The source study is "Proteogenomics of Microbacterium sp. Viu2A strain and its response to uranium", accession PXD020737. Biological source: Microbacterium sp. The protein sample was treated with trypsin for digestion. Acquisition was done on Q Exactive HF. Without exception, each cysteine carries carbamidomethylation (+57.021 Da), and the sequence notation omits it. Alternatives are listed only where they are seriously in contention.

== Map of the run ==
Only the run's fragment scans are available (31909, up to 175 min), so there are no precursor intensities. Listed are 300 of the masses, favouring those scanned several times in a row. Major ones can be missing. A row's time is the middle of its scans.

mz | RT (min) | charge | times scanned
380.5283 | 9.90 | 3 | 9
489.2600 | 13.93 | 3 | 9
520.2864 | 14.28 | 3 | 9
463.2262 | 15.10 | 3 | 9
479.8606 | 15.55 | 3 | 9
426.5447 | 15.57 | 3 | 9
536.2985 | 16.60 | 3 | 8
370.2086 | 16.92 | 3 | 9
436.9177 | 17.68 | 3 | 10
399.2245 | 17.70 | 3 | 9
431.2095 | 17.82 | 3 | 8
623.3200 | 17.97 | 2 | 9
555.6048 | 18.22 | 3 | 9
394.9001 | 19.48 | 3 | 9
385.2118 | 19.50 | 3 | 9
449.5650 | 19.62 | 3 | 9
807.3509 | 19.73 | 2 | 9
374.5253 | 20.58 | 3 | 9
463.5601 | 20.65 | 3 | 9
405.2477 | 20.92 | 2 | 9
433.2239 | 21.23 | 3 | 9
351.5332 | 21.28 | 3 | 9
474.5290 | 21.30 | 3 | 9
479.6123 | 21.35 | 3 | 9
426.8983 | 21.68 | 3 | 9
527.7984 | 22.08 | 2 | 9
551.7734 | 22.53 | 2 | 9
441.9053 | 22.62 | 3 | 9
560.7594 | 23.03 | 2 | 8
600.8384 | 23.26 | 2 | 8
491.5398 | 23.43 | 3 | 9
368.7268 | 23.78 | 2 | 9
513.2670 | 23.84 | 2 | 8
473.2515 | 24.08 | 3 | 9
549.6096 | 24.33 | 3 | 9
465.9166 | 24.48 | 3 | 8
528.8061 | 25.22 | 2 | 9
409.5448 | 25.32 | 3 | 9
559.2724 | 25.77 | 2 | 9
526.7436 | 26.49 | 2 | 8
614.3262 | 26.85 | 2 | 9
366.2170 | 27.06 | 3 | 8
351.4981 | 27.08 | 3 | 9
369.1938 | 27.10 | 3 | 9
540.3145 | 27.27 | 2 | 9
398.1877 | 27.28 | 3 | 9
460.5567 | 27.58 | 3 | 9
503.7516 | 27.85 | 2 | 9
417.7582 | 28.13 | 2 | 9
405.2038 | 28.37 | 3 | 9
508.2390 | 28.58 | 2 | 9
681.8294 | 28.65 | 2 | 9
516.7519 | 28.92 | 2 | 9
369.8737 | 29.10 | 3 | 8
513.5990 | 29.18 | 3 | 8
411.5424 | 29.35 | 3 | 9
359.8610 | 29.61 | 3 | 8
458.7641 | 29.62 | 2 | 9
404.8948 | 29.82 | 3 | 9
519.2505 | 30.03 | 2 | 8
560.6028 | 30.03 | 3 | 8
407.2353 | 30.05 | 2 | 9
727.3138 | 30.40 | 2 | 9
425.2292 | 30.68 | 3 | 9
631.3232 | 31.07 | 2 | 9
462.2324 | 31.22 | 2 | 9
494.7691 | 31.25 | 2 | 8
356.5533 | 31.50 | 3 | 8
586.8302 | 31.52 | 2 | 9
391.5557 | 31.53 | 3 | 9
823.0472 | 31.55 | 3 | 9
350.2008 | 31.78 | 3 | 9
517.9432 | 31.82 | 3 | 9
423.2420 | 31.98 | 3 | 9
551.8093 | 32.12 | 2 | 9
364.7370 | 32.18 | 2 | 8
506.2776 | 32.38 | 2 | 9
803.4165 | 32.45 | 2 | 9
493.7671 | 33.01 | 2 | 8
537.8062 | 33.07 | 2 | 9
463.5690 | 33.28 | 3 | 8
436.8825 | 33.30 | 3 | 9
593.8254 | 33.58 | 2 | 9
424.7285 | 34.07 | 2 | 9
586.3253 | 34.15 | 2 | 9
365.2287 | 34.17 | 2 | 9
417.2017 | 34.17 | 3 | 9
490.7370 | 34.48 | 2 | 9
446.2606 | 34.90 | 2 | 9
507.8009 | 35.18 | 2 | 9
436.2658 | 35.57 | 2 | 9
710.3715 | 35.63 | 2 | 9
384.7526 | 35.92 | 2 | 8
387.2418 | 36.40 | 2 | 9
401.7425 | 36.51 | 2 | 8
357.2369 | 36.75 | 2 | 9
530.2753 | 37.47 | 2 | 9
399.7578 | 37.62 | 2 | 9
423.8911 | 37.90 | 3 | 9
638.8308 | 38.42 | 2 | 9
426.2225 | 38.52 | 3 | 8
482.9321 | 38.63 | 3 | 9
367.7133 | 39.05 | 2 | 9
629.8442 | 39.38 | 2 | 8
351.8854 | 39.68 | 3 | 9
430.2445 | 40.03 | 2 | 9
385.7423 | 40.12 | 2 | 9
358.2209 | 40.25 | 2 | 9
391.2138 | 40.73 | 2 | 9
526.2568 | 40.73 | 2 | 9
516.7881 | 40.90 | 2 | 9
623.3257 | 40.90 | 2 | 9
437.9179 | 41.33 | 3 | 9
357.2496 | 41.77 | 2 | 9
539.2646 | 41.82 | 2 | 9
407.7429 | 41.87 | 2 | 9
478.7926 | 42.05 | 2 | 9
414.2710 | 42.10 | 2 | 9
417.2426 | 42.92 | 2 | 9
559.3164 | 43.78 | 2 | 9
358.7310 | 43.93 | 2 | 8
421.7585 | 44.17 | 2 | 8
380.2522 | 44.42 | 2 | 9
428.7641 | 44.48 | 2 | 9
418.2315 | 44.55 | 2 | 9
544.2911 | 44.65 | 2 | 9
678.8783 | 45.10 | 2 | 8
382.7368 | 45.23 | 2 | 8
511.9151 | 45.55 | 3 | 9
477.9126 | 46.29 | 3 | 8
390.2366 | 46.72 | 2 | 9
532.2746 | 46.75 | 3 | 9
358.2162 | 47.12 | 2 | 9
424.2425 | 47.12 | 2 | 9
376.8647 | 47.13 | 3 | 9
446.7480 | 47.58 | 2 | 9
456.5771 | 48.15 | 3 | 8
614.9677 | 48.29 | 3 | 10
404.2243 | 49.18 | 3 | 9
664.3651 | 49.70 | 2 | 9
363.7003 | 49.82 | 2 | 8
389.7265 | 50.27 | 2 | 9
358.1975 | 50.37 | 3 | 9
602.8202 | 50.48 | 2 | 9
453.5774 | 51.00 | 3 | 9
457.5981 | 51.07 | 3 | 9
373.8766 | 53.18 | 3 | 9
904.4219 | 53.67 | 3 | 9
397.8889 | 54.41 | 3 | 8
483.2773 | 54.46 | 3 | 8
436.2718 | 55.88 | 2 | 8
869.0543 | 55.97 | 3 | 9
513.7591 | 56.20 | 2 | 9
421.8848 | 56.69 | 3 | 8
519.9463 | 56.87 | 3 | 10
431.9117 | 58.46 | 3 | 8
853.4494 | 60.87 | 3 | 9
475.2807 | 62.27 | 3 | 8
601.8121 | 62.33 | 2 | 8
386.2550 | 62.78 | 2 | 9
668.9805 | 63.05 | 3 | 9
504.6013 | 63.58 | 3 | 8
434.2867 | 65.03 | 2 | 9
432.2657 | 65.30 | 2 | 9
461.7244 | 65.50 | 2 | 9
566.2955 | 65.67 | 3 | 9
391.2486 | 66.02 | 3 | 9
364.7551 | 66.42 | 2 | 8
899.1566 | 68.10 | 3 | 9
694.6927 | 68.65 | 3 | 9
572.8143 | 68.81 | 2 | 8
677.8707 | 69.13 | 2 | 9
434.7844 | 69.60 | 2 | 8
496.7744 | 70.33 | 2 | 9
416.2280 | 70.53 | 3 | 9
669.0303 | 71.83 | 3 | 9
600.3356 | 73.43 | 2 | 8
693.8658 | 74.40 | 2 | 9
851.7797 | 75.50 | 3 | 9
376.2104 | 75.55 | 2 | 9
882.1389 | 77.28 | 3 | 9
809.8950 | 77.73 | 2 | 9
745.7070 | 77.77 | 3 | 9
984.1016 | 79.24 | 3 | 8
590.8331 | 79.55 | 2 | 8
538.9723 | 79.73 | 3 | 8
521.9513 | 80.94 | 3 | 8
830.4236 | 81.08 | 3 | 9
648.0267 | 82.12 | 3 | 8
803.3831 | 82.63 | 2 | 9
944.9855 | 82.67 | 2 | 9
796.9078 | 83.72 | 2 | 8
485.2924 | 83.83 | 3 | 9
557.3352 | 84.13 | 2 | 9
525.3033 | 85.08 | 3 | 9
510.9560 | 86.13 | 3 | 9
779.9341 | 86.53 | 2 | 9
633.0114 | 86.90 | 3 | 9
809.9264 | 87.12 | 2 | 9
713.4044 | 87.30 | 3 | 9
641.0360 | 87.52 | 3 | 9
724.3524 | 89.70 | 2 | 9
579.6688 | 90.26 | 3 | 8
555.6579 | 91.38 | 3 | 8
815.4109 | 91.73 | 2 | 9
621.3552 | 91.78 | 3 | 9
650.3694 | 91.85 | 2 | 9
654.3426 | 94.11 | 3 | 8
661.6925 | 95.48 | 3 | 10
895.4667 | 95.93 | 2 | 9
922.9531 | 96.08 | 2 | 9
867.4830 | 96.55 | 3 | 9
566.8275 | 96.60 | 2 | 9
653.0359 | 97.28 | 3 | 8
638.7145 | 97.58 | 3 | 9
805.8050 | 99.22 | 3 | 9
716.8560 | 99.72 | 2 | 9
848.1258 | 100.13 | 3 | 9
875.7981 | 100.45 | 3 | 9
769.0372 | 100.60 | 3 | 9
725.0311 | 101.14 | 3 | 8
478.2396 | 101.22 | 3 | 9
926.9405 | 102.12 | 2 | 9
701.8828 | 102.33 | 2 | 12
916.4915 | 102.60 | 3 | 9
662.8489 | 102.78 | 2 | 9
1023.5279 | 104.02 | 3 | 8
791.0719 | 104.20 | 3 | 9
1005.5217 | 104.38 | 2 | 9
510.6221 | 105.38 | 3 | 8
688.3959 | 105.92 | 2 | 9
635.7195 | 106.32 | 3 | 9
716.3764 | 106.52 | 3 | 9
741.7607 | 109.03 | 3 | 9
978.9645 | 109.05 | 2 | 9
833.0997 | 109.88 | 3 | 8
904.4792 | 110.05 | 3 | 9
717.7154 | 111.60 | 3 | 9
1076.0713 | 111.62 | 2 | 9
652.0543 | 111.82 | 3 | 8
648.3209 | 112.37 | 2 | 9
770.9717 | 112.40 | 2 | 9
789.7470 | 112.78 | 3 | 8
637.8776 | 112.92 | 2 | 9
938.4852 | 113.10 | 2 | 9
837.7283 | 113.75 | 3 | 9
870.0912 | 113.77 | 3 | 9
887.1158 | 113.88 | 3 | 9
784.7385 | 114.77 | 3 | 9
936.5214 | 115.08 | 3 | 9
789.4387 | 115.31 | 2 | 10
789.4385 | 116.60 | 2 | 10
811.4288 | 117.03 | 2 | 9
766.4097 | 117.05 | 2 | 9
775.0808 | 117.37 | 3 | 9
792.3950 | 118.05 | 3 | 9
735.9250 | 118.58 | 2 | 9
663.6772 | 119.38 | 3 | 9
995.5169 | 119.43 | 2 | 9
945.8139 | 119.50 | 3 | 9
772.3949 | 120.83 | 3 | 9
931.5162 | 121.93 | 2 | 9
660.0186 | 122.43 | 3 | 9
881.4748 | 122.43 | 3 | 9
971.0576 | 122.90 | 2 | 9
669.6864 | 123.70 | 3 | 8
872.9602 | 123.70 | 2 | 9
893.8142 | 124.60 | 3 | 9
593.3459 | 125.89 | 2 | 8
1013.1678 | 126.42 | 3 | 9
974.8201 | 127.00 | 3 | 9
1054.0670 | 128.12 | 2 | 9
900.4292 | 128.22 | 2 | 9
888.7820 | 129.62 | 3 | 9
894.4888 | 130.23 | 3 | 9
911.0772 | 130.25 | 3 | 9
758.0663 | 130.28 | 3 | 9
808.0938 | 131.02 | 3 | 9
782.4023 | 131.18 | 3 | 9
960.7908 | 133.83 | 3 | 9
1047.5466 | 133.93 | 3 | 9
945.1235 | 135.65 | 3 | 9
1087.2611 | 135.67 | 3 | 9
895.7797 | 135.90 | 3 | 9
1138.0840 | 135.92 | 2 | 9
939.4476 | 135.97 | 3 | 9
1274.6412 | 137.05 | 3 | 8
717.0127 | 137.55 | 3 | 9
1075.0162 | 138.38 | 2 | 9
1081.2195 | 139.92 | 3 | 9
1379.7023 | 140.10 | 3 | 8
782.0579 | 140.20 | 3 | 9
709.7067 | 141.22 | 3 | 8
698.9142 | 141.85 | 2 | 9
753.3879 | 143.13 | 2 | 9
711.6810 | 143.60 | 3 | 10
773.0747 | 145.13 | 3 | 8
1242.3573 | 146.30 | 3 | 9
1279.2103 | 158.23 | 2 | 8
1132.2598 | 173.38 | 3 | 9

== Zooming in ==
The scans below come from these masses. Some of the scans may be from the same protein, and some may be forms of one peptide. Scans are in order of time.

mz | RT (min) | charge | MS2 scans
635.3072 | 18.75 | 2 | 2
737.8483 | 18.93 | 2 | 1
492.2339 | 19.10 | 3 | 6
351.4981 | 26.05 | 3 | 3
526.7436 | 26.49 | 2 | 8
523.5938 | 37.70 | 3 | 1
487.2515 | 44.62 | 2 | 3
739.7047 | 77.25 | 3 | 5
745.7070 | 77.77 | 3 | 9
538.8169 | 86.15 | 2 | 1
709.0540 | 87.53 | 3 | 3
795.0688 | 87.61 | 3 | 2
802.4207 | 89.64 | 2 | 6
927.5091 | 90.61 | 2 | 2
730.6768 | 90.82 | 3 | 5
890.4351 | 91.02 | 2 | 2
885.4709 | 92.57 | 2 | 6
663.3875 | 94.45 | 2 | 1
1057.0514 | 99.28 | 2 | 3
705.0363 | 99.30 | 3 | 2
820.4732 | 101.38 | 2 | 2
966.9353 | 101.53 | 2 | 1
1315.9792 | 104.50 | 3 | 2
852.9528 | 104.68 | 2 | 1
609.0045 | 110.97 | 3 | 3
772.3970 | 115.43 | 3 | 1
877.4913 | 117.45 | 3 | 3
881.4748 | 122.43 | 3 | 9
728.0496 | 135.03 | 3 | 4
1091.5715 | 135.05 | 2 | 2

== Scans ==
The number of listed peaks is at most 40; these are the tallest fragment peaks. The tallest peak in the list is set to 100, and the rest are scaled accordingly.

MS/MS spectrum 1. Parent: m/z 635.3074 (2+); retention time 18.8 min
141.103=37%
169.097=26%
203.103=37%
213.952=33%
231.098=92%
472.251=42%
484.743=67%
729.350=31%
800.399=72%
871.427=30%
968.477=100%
Peaks accounted for:
472.251  y4
729.350  y6 +QE
800.399  y7 +A
871.427  y8 +A
968.477  y9 +P
484.743  y9²⁺
231.098  b2 +TE
203.103  a2
141.103  AP-CO internal
169.097  AP internal
Candidate: TEAPAAQEPEAR (prob. 0.99)
From: Histidinol dehydrogenase (PWF71_11040, A0AAJ5SHI7, Microbacterium maritypicum)

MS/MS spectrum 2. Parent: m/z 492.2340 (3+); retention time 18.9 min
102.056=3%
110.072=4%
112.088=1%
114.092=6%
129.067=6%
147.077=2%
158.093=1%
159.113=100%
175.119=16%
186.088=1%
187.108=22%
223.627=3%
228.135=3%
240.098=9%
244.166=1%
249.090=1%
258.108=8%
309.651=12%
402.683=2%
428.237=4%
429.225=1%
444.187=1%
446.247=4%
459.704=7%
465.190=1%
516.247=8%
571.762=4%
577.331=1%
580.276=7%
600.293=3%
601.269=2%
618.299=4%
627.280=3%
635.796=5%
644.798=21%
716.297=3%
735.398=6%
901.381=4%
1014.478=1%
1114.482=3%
Peaks accounted for:
175.119  y1 +R
446.247  y3 +RD
223.627  y3²⁺
618.299  y5 +GD
309.651  y5²⁺
402.683  y7²⁺ +AD
459.704  y8²⁺ +N
516.247  y9²⁺ +I
580.276  y10²⁺ +Q
644.798  y11²⁺ +E
187.108  b2 +SV
158.093  y1-NH3
428.237  y3-H2O
429.225  y3-NH3
601.269  y5-NH3
716.297  y6-NH3
901.381  y8-NH3
571.762  y10-NH3²⁺
635.796  y11-H2O²⁺
159.113  a2
186.088  NA internal
228.135  IN internal
240.098  EQ-H2O internal
258.108  EQ internal
444.187  DGDR internal
102.056  immonium E
112.088  immonium R-NH3
Candidate: SVEQINADGDRDR (prob. 0.99)
From: ATP-dependent Clp protease proteolytic subunit (NMQ05_07515, A0ACD4B9Y4, Microbacterium maritypicum)

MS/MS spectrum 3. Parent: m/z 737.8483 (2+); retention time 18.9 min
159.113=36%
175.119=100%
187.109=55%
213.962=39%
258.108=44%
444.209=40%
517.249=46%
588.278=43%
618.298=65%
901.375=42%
The same neutral mass as scan 2, in a different charge state and at about the same time. Recurring here: scan 2's b2, y1 and y5.
Peaks accounted for:
175.119  y1 +R
618.298  y5
187.109  b2 +SV
444.209  b4 +EQ
901.375  y8-NH3
159.113  a2
258.108  EQ internal
Candidate: SVEQINADGDRDR (prob. 0.90)
From: ATP-dependent Clp protease proteolytic subunit (NMQ05_07515, A0ACD4B9Y4, Microbacterium maritypicum)

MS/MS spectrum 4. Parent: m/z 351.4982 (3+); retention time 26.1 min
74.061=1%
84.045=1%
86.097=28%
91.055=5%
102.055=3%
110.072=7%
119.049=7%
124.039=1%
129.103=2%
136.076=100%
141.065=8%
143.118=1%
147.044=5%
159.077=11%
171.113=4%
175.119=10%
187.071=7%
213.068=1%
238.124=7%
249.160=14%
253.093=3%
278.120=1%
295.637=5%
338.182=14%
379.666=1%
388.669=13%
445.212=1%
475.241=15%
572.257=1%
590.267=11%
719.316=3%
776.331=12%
Peaks accounted for:
175.119  y1 +R
338.182  y2 +Y
475.241  y3 +H
238.124  y3²⁺
590.267  y4 +D
295.637  y4²⁺
719.316  y5 +E
776.331  y6 +G
388.669  y6²⁺
445.212  y7²⁺ +L
572.257  y4-H2O
379.666  y6-H2O²⁺
249.160  a2
143.118  LG-CO internal
159.077  GE-CO internal
171.113  LG internal
187.071  GE internal
253.093  DH internal
84.045  immonium E-H2O
86.097  immonium L/I
102.055  immonium E
110.072  immonium H
136.076  immonium Y
Candidate: YLGEDHYR (prob. 0.99)
From: F0F1 ATP synthase subunit beta (atpD, A0ACD4B2A3, Microbacterium maritypicum)

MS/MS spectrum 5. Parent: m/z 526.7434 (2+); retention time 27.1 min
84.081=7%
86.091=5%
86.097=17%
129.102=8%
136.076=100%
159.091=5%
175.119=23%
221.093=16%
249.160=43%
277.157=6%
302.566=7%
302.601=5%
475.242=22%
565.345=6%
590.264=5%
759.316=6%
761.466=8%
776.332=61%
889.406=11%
Same neutral mass as scan 4, at another charge. Recurring here: scan 4's y1, y3, y4 and y6.
Peaks accounted for:
175.119  y1 +R
475.242  y3 +HY
590.264  y4 +D
776.332  y6 +GE
889.406  y7 +L
277.157  b2 +YL
759.316  y6-NH3
249.160  a2
86.097  immonium L/I
136.076  immonium Y
Candidate: YLGEDHYR (prob. 0.99)
From: F0F1 ATP synthase subunit beta (atpD, A0ACD4B2A3, Microbacterium maritypicum)

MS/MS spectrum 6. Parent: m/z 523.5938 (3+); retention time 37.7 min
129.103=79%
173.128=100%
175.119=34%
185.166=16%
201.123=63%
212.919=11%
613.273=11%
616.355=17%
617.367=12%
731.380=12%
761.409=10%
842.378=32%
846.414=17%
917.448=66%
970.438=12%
Peaks accounted for:
175.119  y1 +R
613.273  y5
842.378  y7 +TQ
970.438  y9 +GA
201.123  b2 +SL
173.128  a2
Candidate: SLLVGEGATQADHDR (prob. 0.90)
From: Cation diffusion facilitator family transporter (NMQ05_03605, A0ACD4B7Z8, Microbacterium maritypicum)

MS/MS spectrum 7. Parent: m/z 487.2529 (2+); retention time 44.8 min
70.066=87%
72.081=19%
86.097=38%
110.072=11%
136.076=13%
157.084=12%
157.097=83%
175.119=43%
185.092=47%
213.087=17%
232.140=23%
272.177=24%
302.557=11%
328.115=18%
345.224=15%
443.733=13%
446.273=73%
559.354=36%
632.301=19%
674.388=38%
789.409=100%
Peaks accounted for:
175.119  y1 +R
345.224  y3 +GL
446.273  y4 +T
559.354  y5 +I
674.388  y6 +D
789.409  y7 +D
443.733  y8²⁺ +P
185.092  b2 +SP
157.097  a2
213.087  PD internal
328.115  PDD internal
70.066  immonium P
86.097  immonium L/I
Candidate: SPDDITGLR (prob. 0.99)
From: Uncharacterized protein (NMQ05_16095, A0ACD4B5A6, Microbacterium maritypicum)

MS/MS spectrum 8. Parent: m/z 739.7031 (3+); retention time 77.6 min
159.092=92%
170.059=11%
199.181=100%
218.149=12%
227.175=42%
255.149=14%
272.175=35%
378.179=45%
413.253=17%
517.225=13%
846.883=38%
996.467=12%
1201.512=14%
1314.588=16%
Peaks accounted for:
218.149  y2 +AK
378.179  y3 +C
227.175  b2 +II
413.253  b3 +W
199.181  a2
159.092  immonium W
Candidate: IIWLGSEVRDENANEICAK (prob. 0.60)
From: ATP-dependent Clp protease proteolytic subunit (NMQ05_07515, A0ACD4B9Y4, Microbacterium maritypicum), if the peptide is right

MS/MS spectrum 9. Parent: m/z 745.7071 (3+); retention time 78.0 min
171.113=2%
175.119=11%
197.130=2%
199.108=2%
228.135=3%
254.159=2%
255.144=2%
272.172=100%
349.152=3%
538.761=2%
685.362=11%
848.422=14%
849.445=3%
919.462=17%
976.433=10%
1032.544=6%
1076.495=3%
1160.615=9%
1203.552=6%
Peaks accounted for:
175.119  y1 +R
272.172  y2 +P
685.362  y6
848.422  y7 +Y
919.462  y8 +A
1032.544  y9 +I
1160.615  y10 +Q
199.108  b2 +TP
976.433  b9
1203.552  b11 +VQ
254.159  y2-H2O
255.144  y2-NH3
171.113  a2
228.135  VQ internal
349.152  YNA internal
Candidate: TPEKDGYNAVQIAYGQIDPR (prob. 0.90)
From: Large ribosomal subunit protein uL3 (rplC, A0AAJ5V914, Microbacterium maritypicum)

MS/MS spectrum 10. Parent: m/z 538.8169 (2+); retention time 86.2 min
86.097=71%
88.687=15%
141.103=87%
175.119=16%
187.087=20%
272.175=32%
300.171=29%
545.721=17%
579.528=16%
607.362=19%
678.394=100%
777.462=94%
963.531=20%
Peaks accounted for:
175.119  y1 +R
607.362  y5
678.394  y6 +A
777.462  y7 +V
300.171  b2 +IW
272.175  a2
86.097  immonium L/I
Candidate: IWVAGYIVR (prob. 0.99)
From: Carbamoyl phosphate synthase small chain (carA, A0AAD3X6U0, Microbacterium maritypicum)

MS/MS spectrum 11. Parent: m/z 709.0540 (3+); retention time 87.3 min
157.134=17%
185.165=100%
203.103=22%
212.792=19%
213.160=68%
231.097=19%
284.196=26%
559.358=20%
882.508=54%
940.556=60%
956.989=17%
Peaks accounted for:
559.358  y5
940.556  y9
956.989  y17²⁺
213.160  b2 +LV
284.196  b3 +A
185.165  a2
Candidate: LVAICEEVRDPGNLGTIIR (prob. 0.60)
From: RNA methyltransferase (MLI01_11450, A0A4Y4B782, Microbacterium maritypicum), if the peptide is right

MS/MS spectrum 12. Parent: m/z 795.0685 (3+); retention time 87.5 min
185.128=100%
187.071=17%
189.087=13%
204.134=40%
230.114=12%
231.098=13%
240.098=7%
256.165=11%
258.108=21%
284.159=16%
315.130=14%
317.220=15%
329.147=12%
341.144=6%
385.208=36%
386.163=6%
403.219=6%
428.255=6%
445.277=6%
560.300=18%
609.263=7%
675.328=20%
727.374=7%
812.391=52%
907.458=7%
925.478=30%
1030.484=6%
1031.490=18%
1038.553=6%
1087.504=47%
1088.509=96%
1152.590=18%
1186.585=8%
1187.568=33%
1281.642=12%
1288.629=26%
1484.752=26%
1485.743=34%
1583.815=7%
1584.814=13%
Peaks accounted for:
204.134  y2 +GK
317.220  y3 +I
445.277  y4 +Q
560.300  y5 +D
675.328  y6 +D
812.391  y7 +H
925.478  y8 +I
1038.553  y9 +L
1152.590  y10 +N
1484.752  y13 +GFQ
1583.815  y14 +V
907.458  y16²⁺ +TE
185.128  b2 +AL
256.165  b3 +A
428.255  y4-NH3
187.071  GE internal
230.114  QT internal
231.098  TE internal
240.098  EQ-H2O internal
258.108  EQ internal
315.130  GEQ internal
1485.743  y13 iso1
Candidate: ALAGEQTEVGFQNLIHDDQIGK (prob. 0.99)
From: Aspartate kinase (NMQ05_13965, A0ACD4B3Z8, Microbacterium maritypicum)
Probable co-eluting peptide: STLTVGSTDYEIFR, charge 2, m/z 794.90; its peaks: b2 189.087, b4 403.219, y5 727.374, y8 1030.484, y9 1087.504

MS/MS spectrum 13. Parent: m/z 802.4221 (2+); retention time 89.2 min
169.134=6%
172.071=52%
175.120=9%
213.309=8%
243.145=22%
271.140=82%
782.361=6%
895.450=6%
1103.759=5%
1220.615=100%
Peaks accounted for:
175.120  y1 +R
782.361  y6
895.450  y7 +I
1220.615  y10 +PVE
172.071  b2 +GN
271.140  b3 +V
243.145  a3
Candidate: GNVIPVEITVYEDR (prob. 0.90)
From: 50S ribosomal protein L11 (rplK, A0ACD4B4N3, Microbacterium maritypicum)

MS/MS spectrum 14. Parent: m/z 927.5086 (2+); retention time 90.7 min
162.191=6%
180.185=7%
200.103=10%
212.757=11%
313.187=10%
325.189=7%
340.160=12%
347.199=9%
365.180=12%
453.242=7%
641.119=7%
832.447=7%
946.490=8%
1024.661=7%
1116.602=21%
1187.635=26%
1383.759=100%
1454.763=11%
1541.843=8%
Peaks accounted for:
347.199  y3 +ATR
832.447  y8
946.490  y9 +N
1116.602  y11 +GL
1187.635  y12 +A
1383.759  y14 +PV
1541.843  y16 +SA
200.103  b2 +QA
313.187  b3 +L
453.242  b5-H2O
325.189  PVAG internal
Candidate: QALSAPVAGLNASVLDATR (prob. 0.90)
From: AAA family ATPase (MLI01_05910, A0A4Y4B258, Microbacterium maritypicum)

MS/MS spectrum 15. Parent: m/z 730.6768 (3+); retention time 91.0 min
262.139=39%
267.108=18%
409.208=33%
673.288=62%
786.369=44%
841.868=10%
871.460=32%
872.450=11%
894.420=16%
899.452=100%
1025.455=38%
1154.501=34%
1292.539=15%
Peaks accounted for:
262.139  y2 +DK
409.208  y3 +F
894.420  y8
1025.455  y9 +M
1154.501  y10 +E
673.288  b6
786.369  b7 +L
899.452  b8 +I
841.868  b15²⁺
871.460  a8
267.108  HE internal
Candidate: TREGNDLIHEMEEAGVFDK (prob. 0.99)
From: F0F1 ATP synthase subunit beta (atpD, A0ACD4B2A3, Microbacterium maritypicum)

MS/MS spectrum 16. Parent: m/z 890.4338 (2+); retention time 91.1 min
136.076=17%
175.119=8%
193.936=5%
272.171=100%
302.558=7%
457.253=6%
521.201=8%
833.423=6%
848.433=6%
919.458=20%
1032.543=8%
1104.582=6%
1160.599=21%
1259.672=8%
Compared with scan 9, the neutral mass is about 455.25 Da lighter. Shared peaks include that scan's y1, y2, y7, y8, y9 and y10.
Peaks accounted for:
175.119  y1 +R
272.171  y2 +P
848.433  y7
919.458  y8 +A
1032.543  y9 +I
1160.599  y10 +Q
1259.672  y11 +V
521.201  b5
136.076  immonium Y
Candidate: DGYNAVQIAYGQIDPR (prob. 0.90)
From: Large ribosomal subunit protein uL3 (rplC, A0AAJ5V914, Microbacterium maritypicum)

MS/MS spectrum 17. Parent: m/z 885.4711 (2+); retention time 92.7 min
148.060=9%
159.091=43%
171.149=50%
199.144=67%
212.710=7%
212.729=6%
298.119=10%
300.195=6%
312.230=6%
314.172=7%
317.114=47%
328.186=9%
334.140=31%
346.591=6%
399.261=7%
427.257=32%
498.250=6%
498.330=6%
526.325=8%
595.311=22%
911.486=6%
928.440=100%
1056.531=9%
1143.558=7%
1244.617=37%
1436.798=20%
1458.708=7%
Peaks accounted for:
148.060  y1 +E
334.140  y2 +W
928.440  y8
1056.531  y9 +K
1143.558  y10 +S
1244.617  y11 +T
1458.708  y13 +DV
199.144  b2 +VV
312.230  b3 +L
427.257  b4 +D
526.325  b5 +V
1436.798  b14
171.149  a2
399.261  a4
498.330  a5
328.186  VLD internal
595.311  PPGTIE internal
159.091  immonium W
Candidate: VVLDVTSKPPGTIEWE (prob. 0.99)
From: Glutamine-hydrolyzing GMP synthase (guaA, A0ACD4B9A3, Microbacterium maritypicum)

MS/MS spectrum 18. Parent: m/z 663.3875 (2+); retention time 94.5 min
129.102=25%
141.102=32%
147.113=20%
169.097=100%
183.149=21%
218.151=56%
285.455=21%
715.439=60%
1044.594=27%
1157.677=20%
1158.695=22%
Peaks accounted for:
147.113  y1 +K
218.151  y2 +A
715.439  y7
1044.594  y10 +TEV
1157.677  y11 +L
169.097  b2 +AP
129.102  y1-H2O
141.102  a2
Candidate: APLTEVGVLLDAK (prob. 0.90)
From: ABC transporter ATP-binding protein (NMQ05_13590, A0ACD4B3V4, Microbacterium maritypicum)

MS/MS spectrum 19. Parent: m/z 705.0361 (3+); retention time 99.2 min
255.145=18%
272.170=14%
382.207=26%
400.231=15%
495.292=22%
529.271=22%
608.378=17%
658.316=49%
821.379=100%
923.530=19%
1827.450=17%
Peaks accounted for:
272.170  y2 +PR
400.231  y4 +GA
529.271  y5 +E
658.316  y6 +E
821.379  y7 +Y
382.207  b4
495.292  b5 +I
608.378  b6 +I
255.145  y2-NH3
Candidate: NPVAIILSGGPSSVYEEGAPR (prob. 0.90)
From: Glutamine-hydrolyzing GMP synthase (guaA, A0ACD4B9A3, Microbacterium maritypicum)

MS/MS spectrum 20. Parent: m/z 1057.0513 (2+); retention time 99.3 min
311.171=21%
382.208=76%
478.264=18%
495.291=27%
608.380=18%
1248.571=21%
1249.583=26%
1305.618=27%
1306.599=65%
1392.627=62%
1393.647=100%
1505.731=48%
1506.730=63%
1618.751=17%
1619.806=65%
The same neutral mass as scan 19, in a different charge state and at about the same time. The peaks in common include scan 19's b4, b5 and b6.
Peaks accounted for:
1248.571  y12
1305.618  y13 +G
1392.627  y14 +S
1505.731  y15 +L
311.171  b3 +NPV
382.208  b4 +A
495.291  b5 +I
608.380  b6 +I
478.264  b5-NH3
1249.583  y12 iso1
1506.730  y15 iso1
Candidate: NPVAIILSGGPSSVYEEGAPR (prob. 0.90)
From: Glutamine-hydrolyzing GMP synthase (guaA, A0ACD4B9A3, Microbacterium maritypicum)

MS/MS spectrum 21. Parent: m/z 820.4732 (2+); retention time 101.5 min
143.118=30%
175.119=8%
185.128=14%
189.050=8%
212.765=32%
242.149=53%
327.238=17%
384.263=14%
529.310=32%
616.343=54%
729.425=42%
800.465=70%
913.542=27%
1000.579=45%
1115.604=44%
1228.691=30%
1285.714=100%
Peaks accounted for:
175.119  y1 +R
529.310  y5
616.343  y6 +S
729.425  y7 +I
800.465  y8 +A
913.542  y9 +L
1000.579  y10 +S
1115.604  y11 +D
1228.691  y12 +L
1285.714  y13 +G
185.128  b2 +LA
242.149  b3 +G
Candidate: LAGIGLDSLAISPASVR (prob. 0.99)
From: AAA family ATPase (MLI01_05910, A0A4Y4B258, Microbacterium maritypicum)

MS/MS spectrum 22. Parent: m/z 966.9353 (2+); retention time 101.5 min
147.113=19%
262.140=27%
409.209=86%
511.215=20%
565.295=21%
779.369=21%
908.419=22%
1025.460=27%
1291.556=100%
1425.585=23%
Relative to scan 15, this peptide measures about 257.15 Da lighter. The peaks in common include scan 15's y2, y3 and y9.
Peaks accounted for:
147.113  y1 +K
262.140  y2 +D
409.209  y3 +F
565.295  y5 +GV
1025.460  y9
1291.556  y11 +HE
779.369  b7
908.419  b8 +E
1425.585  b13
511.215  b5-H2O
Candidate: EGNDLIHEMEEAGVFDK (prob. 0.99)
From: F0F1 ATP synthase subunit beta (atpD, A0ACD4B2A3, Microbacterium maritypicum)

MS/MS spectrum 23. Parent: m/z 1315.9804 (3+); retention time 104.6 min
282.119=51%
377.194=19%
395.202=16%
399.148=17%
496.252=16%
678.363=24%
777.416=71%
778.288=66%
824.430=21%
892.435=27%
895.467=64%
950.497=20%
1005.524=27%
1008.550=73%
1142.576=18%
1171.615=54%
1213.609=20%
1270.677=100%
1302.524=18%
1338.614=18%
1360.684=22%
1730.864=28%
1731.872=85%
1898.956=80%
Peaks accounted for:
777.416  y7
892.435  y8 +D
1005.524  y9 +L
1142.576  y10 +H
1213.609  y11 +A
1360.684  y12 +F
1730.864  y16
1898.956  y18 +PA
1338.614  y25²⁺
282.119  b3 +GHS
395.202  b4 +I
496.252  b5 +T
824.430  b8 +SLQ
895.467  b9 +A
1008.550  b10 +I
1171.615  b11 +Y
1270.677  b12 +V
377.194  b4-H2O
678.363  b7-H2O
399.148  PADD internal
Candidate: GHSITSLQAIYVPADDYTDPAPATTFAHLDATTELSR (prob. 0.90)
From: F0F1 ATP synthase subunit beta (atpD, A0ACD4B2A3, Microbacterium maritypicum)

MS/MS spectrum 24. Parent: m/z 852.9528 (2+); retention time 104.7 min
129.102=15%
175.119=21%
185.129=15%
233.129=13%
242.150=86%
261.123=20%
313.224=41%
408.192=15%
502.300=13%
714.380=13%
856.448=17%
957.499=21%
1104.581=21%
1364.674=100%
Peaks accounted for:
175.119  y1 +R
502.300  y4 +VLD
714.380  y6 +PD
856.448  y8 +AA
957.499  y9 +T
1104.581  y10 +F
1364.674  y12 +PY
185.129  b2 +LA
242.150  b3 +G
233.129  PY-CO internal
261.123  PY internal
408.192  PYF internal
Candidate: LAGVPYFTAAPDVLDR (prob. 0.99)
From: Uncharacterized protein (NMQ05_16095, A0ACD4B5A6, Microbacterium maritypicum)

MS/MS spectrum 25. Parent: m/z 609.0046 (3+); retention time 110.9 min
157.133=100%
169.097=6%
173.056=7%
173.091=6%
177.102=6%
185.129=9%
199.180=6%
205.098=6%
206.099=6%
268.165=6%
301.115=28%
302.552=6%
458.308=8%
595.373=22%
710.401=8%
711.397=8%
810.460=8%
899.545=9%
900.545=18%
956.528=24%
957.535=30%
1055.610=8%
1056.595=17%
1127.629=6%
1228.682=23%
Peaks accounted for:
458.308  y4
595.373  y5 +H
710.401  y6 +D
956.528  y8 +FV
1055.610  y9 +V
185.129  b2 +AI
157.133  a2
173.056  GD internal
173.091  TA internal
301.115  GDQ internal
Candidate: AIGDQLTAVFVDHGLLR (prob. 0.90)
From: Glutamine-hydrolyzing GMP synthase (guaA, A0ACD4B9A3, Microbacterium maritypicum)

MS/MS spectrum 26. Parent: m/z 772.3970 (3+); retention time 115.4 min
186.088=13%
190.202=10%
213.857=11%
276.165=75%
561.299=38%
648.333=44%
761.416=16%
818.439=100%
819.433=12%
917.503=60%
Peaks accounted for:
276.165  y2 +TR
561.299  y5 +GID
648.333  y6 +S
761.416  y7 +I
818.439  y8 +G
917.503  y9 +V
186.088  b2 +AN
Candidate: ANASLDDVLVEDGVVGISGIDTR (prob. 0.90)
From: Carbamoyl phosphate synthase small chain (carA, A0AAD3X6U0, Microbacterium maritypicum)

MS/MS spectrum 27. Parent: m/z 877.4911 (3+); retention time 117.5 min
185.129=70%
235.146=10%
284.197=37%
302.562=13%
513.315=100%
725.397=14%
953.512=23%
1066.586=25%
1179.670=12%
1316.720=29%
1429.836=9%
Peaks accounted for:
513.315  y5
725.397  y7 +PD
953.512  y9 +EV
1066.586  y10 +I
1179.670  y11 +L
1316.720  y12 +H
1429.836  y13 +L
185.129  b2 +AI
284.197  b3 +V
Candidate: AIVYTEIGSPAVLHLIEVPDPVAAR (prob. 0.90)
From: NADP-dependent oxidoreductase (F6W70_04460, A0AAD3ZZ67, Microbacterium maritypicum)

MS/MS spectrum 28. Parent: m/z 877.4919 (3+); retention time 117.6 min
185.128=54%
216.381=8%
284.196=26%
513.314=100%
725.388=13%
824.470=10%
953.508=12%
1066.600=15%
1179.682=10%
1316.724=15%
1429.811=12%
Same precursor as scan 27 and at about the same time. Recurring here: that scan's b3, y5, y7, y9, y10, y11, y12 and y13.
Peaks accounted for:
513.314  y5
725.388  y7 +PD
824.470  y8 +V
953.508  y9 +E
1066.600  y10 +I
1179.682  y11 +L
1316.724  y12 +H
1429.811  y13 +L
185.128  b2 +AI
284.196  b3 +V
Candidate: AIVYTEIGSPAVLHLIEVPDPVAAR (prob. 0.90)
From: NADP-dependent oxidoreductase (F6W70_04460, A0AAD3ZZ67, Microbacterium maritypicum)

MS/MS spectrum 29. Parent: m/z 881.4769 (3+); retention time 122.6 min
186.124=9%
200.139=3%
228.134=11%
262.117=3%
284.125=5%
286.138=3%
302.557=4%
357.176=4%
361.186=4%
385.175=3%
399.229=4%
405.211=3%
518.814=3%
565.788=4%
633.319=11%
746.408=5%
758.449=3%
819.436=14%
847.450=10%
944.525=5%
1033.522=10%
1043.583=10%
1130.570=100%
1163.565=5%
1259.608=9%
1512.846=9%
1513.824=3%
Peaks accounted for:
405.211  y3 +TER
633.319  y5 +EV
746.408  y6 +I
847.450  y7 +T
1033.522  y9 +GE
1130.570  y10 +P
565.788  y10²⁺
1259.608  y11 +E
186.124  b2 +GK
758.449  b7
944.525  b9 +GE
1043.583  b10 +V
1512.846  b14
200.139  LN-CO internal
228.134  LN internal
262.117  FN internal
284.125  EPG internal
286.138  GEV internal
357.176  NLE internal
361.186  VFN internal
Candidate: GKVFNVIGEVLNLEPGETIEVTER (prob. 0.90)
From: F0F1 ATP synthase subunit beta (atpD, A0ACD4B2A3, Microbacterium maritypicum)

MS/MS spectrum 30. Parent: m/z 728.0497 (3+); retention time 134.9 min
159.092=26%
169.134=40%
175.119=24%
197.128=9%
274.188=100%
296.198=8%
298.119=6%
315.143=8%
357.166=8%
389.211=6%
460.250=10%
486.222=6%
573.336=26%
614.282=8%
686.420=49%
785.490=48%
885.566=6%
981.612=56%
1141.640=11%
Peaks accounted for:
175.119  y1 +R
274.188  y2 +V
389.211  y3 +D
460.250  y4 +A
573.336  y5 +L
686.420  y6 +L
785.490  y7 +V
981.612  y9 +PV
1141.640  y10 +C
614.282  b6
169.134  PV-CO internal
197.128  PV internal
296.198  PVV internal
315.143  WQ internal
486.222  LDQE internal
159.092  immonium W
Candidate: AGLDQEIWQCPVVLLADVR (prob. 0.99)
From: a variant or close relative of Glutamine-hydrolyzing GMP synthase (guaA, A0ACD4B9A3, Microbacterium maritypicum)

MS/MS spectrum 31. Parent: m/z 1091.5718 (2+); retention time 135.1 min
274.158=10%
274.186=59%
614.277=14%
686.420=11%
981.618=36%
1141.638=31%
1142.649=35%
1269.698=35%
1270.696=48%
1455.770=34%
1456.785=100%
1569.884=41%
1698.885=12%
The same neutral mass as scan 30, in a different charge state and at about the same time. Shared peaks include that scan's b6, y2, y6, y9 and y10.
Peaks accounted for:
274.186  y2 +VR
686.420  y6
981.618  y9 +PVV
1141.638  y10 +C
1269.698  y11 +Q
1455.770  y12 +W
614.277  b6
1142.649  y10 iso1
1270.696  y11 iso1
Candidate: AGLDQEIWQCPVVLLADVR (prob. 0.90)
From: a variant or close relative of Glutamine-hydrolyzing GMP synthase (guaA, A0ACD4B9A3, Microbacterium maritypicum)

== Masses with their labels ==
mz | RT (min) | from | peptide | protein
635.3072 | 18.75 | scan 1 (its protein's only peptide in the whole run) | TEAPAAQEPEAR | Histidinol dehydrogenase (A0AAJ5SHI7) (rests on one peptide)
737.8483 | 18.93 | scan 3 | SVEQINADGDRDR | ATP-dependent Clp protease proteolytic subunit (A0ACD4B9Y4)
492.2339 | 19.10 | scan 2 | SVEQINADGDRDR | ATP-dependent Clp protease proteolytic subunit (A0ACD4B9Y4)
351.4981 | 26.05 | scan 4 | YLGEDHYR | atpD
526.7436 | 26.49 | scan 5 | YLGEDHYR | atpD
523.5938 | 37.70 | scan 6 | SLLVGEGATQADHDR | Cation diffusion facilitator family transporter (A0ACD4B7Z8)
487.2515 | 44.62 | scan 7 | SPDDITGLR | Uncharacterized protein (A0ACD4B5A6)
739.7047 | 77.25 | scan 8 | IIWLGSEVRDENANEICAK (uncertain) | ATP-dependent Clp protease proteolytic subunit (A0ACD4B9Y4), if the peptide is right
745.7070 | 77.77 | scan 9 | TPEKDGYNAVQIAYGQIDPR | rplC
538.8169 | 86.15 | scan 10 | IWVAGYIVR | carA
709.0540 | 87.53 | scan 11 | LVAICEEVRDPGNLGTIIR (uncertain) | RNA methyltransferase (A0A4Y4B782), if the peptide is right
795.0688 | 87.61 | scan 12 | ALAGEQTEVGFQNLIHDDQIGK | Aspartate kinase (A0ACD4B3Z8)
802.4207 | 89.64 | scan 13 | GNVIPVEITVYEDR | rplK
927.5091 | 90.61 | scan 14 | QALSAPVAGLNASVLDATR | AAA family ATPase (A0A4Y4B258)
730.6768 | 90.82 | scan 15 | TREGNDLIHEMEEAGVFDK | atpD
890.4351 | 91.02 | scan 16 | DGYNAVQIAYGQIDPR | rplC
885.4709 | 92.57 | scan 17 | VVLDVTSKPPGTIEWE | guaA
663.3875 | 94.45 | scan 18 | APLTEVGVLLDAK | ABC transporter ATP-binding protein (A0ACD4B3V4)
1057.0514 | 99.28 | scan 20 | NPVAIILSGGPSSVYEEGAPR | guaA
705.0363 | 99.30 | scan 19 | NPVAIILSGGPSSVYEEGAPR | guaA
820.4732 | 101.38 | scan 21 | LAGIGLDSLAISPASVR | AAA family ATPase (A0A4Y4B258)
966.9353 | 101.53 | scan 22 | EGNDLIHEMEEAGVFDK | atpD
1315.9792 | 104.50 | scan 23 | GHSITSLQAIYVPADDYTDPAPATTFAHLDATTELSR | atpD
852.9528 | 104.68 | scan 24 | LAGVPYFTAAPDVLDR | Uncharacterized protein (A0ACD4B5A6)
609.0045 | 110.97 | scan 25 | AIGDQLTAVFVDHGLLR | guaA
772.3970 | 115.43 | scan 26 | ANASLDDVLVEDGVVGISGIDTR | carA
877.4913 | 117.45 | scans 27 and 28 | AIVYTEIGSPAVLHLIEVPDPVAAR | NADP-dependent oxidoreductase (A0AAD3ZZ67)
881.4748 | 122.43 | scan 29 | GKVFNVIGEVLNLEPGETIEVTER | atpD
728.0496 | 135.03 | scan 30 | AGLDQEIWQCPVVLLADVR | a variant or close relative of guaA
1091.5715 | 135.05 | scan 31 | AGLDQEIWQCPVVLLADVR | a variant or close relative of guaA

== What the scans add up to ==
- Scans 4, 5, 15, 22, 23 and 29: 5 peptides of F0F1 ATP synthase subunit beta (atpD, A0ACD4B2A3, Microbacterium maritypicum). These scans cover residues 102-125, 202-220, 307-343 and 368-375 of its 484 residues.
- Scans 7 and 24: 2 peptides of Uncharacterized protein (NMQ05_16095, A0ACD4B5A6, Microbacterium maritypicum). These scans cover residues 173-197 of its 220 residues.
- Scans 9 and 16: 2 peptides of Large ribosomal subunit protein uL3 (rplC, A0AAJ5V914, Microbacterium maritypicum). These scans cover residues 47-66 of its 219 residues.
- Scans 10 and 26: 2 peptides of Carbamoyl phosphate synthase small chain (carA, A0AAD3X6U0, Microbacterium maritypicum). These scans cover residues 89-97 and 108-130 of its 392 residues.
- Scans 14 and 21: 2 peptides of AAA family ATPase (MLI01_05910, A0A4Y4B258, Microbacterium maritypicum). These scans cover residues 349-365 and 402-420 of its 1239 residues.
- Scans 17, 19, 20, 25, 30 and 31: 4 peptides of Glutamine-hydrolyzing GMP synthase (guaA, A0ACD4B9A3, Microbacterium maritypicum) or of its close relatives.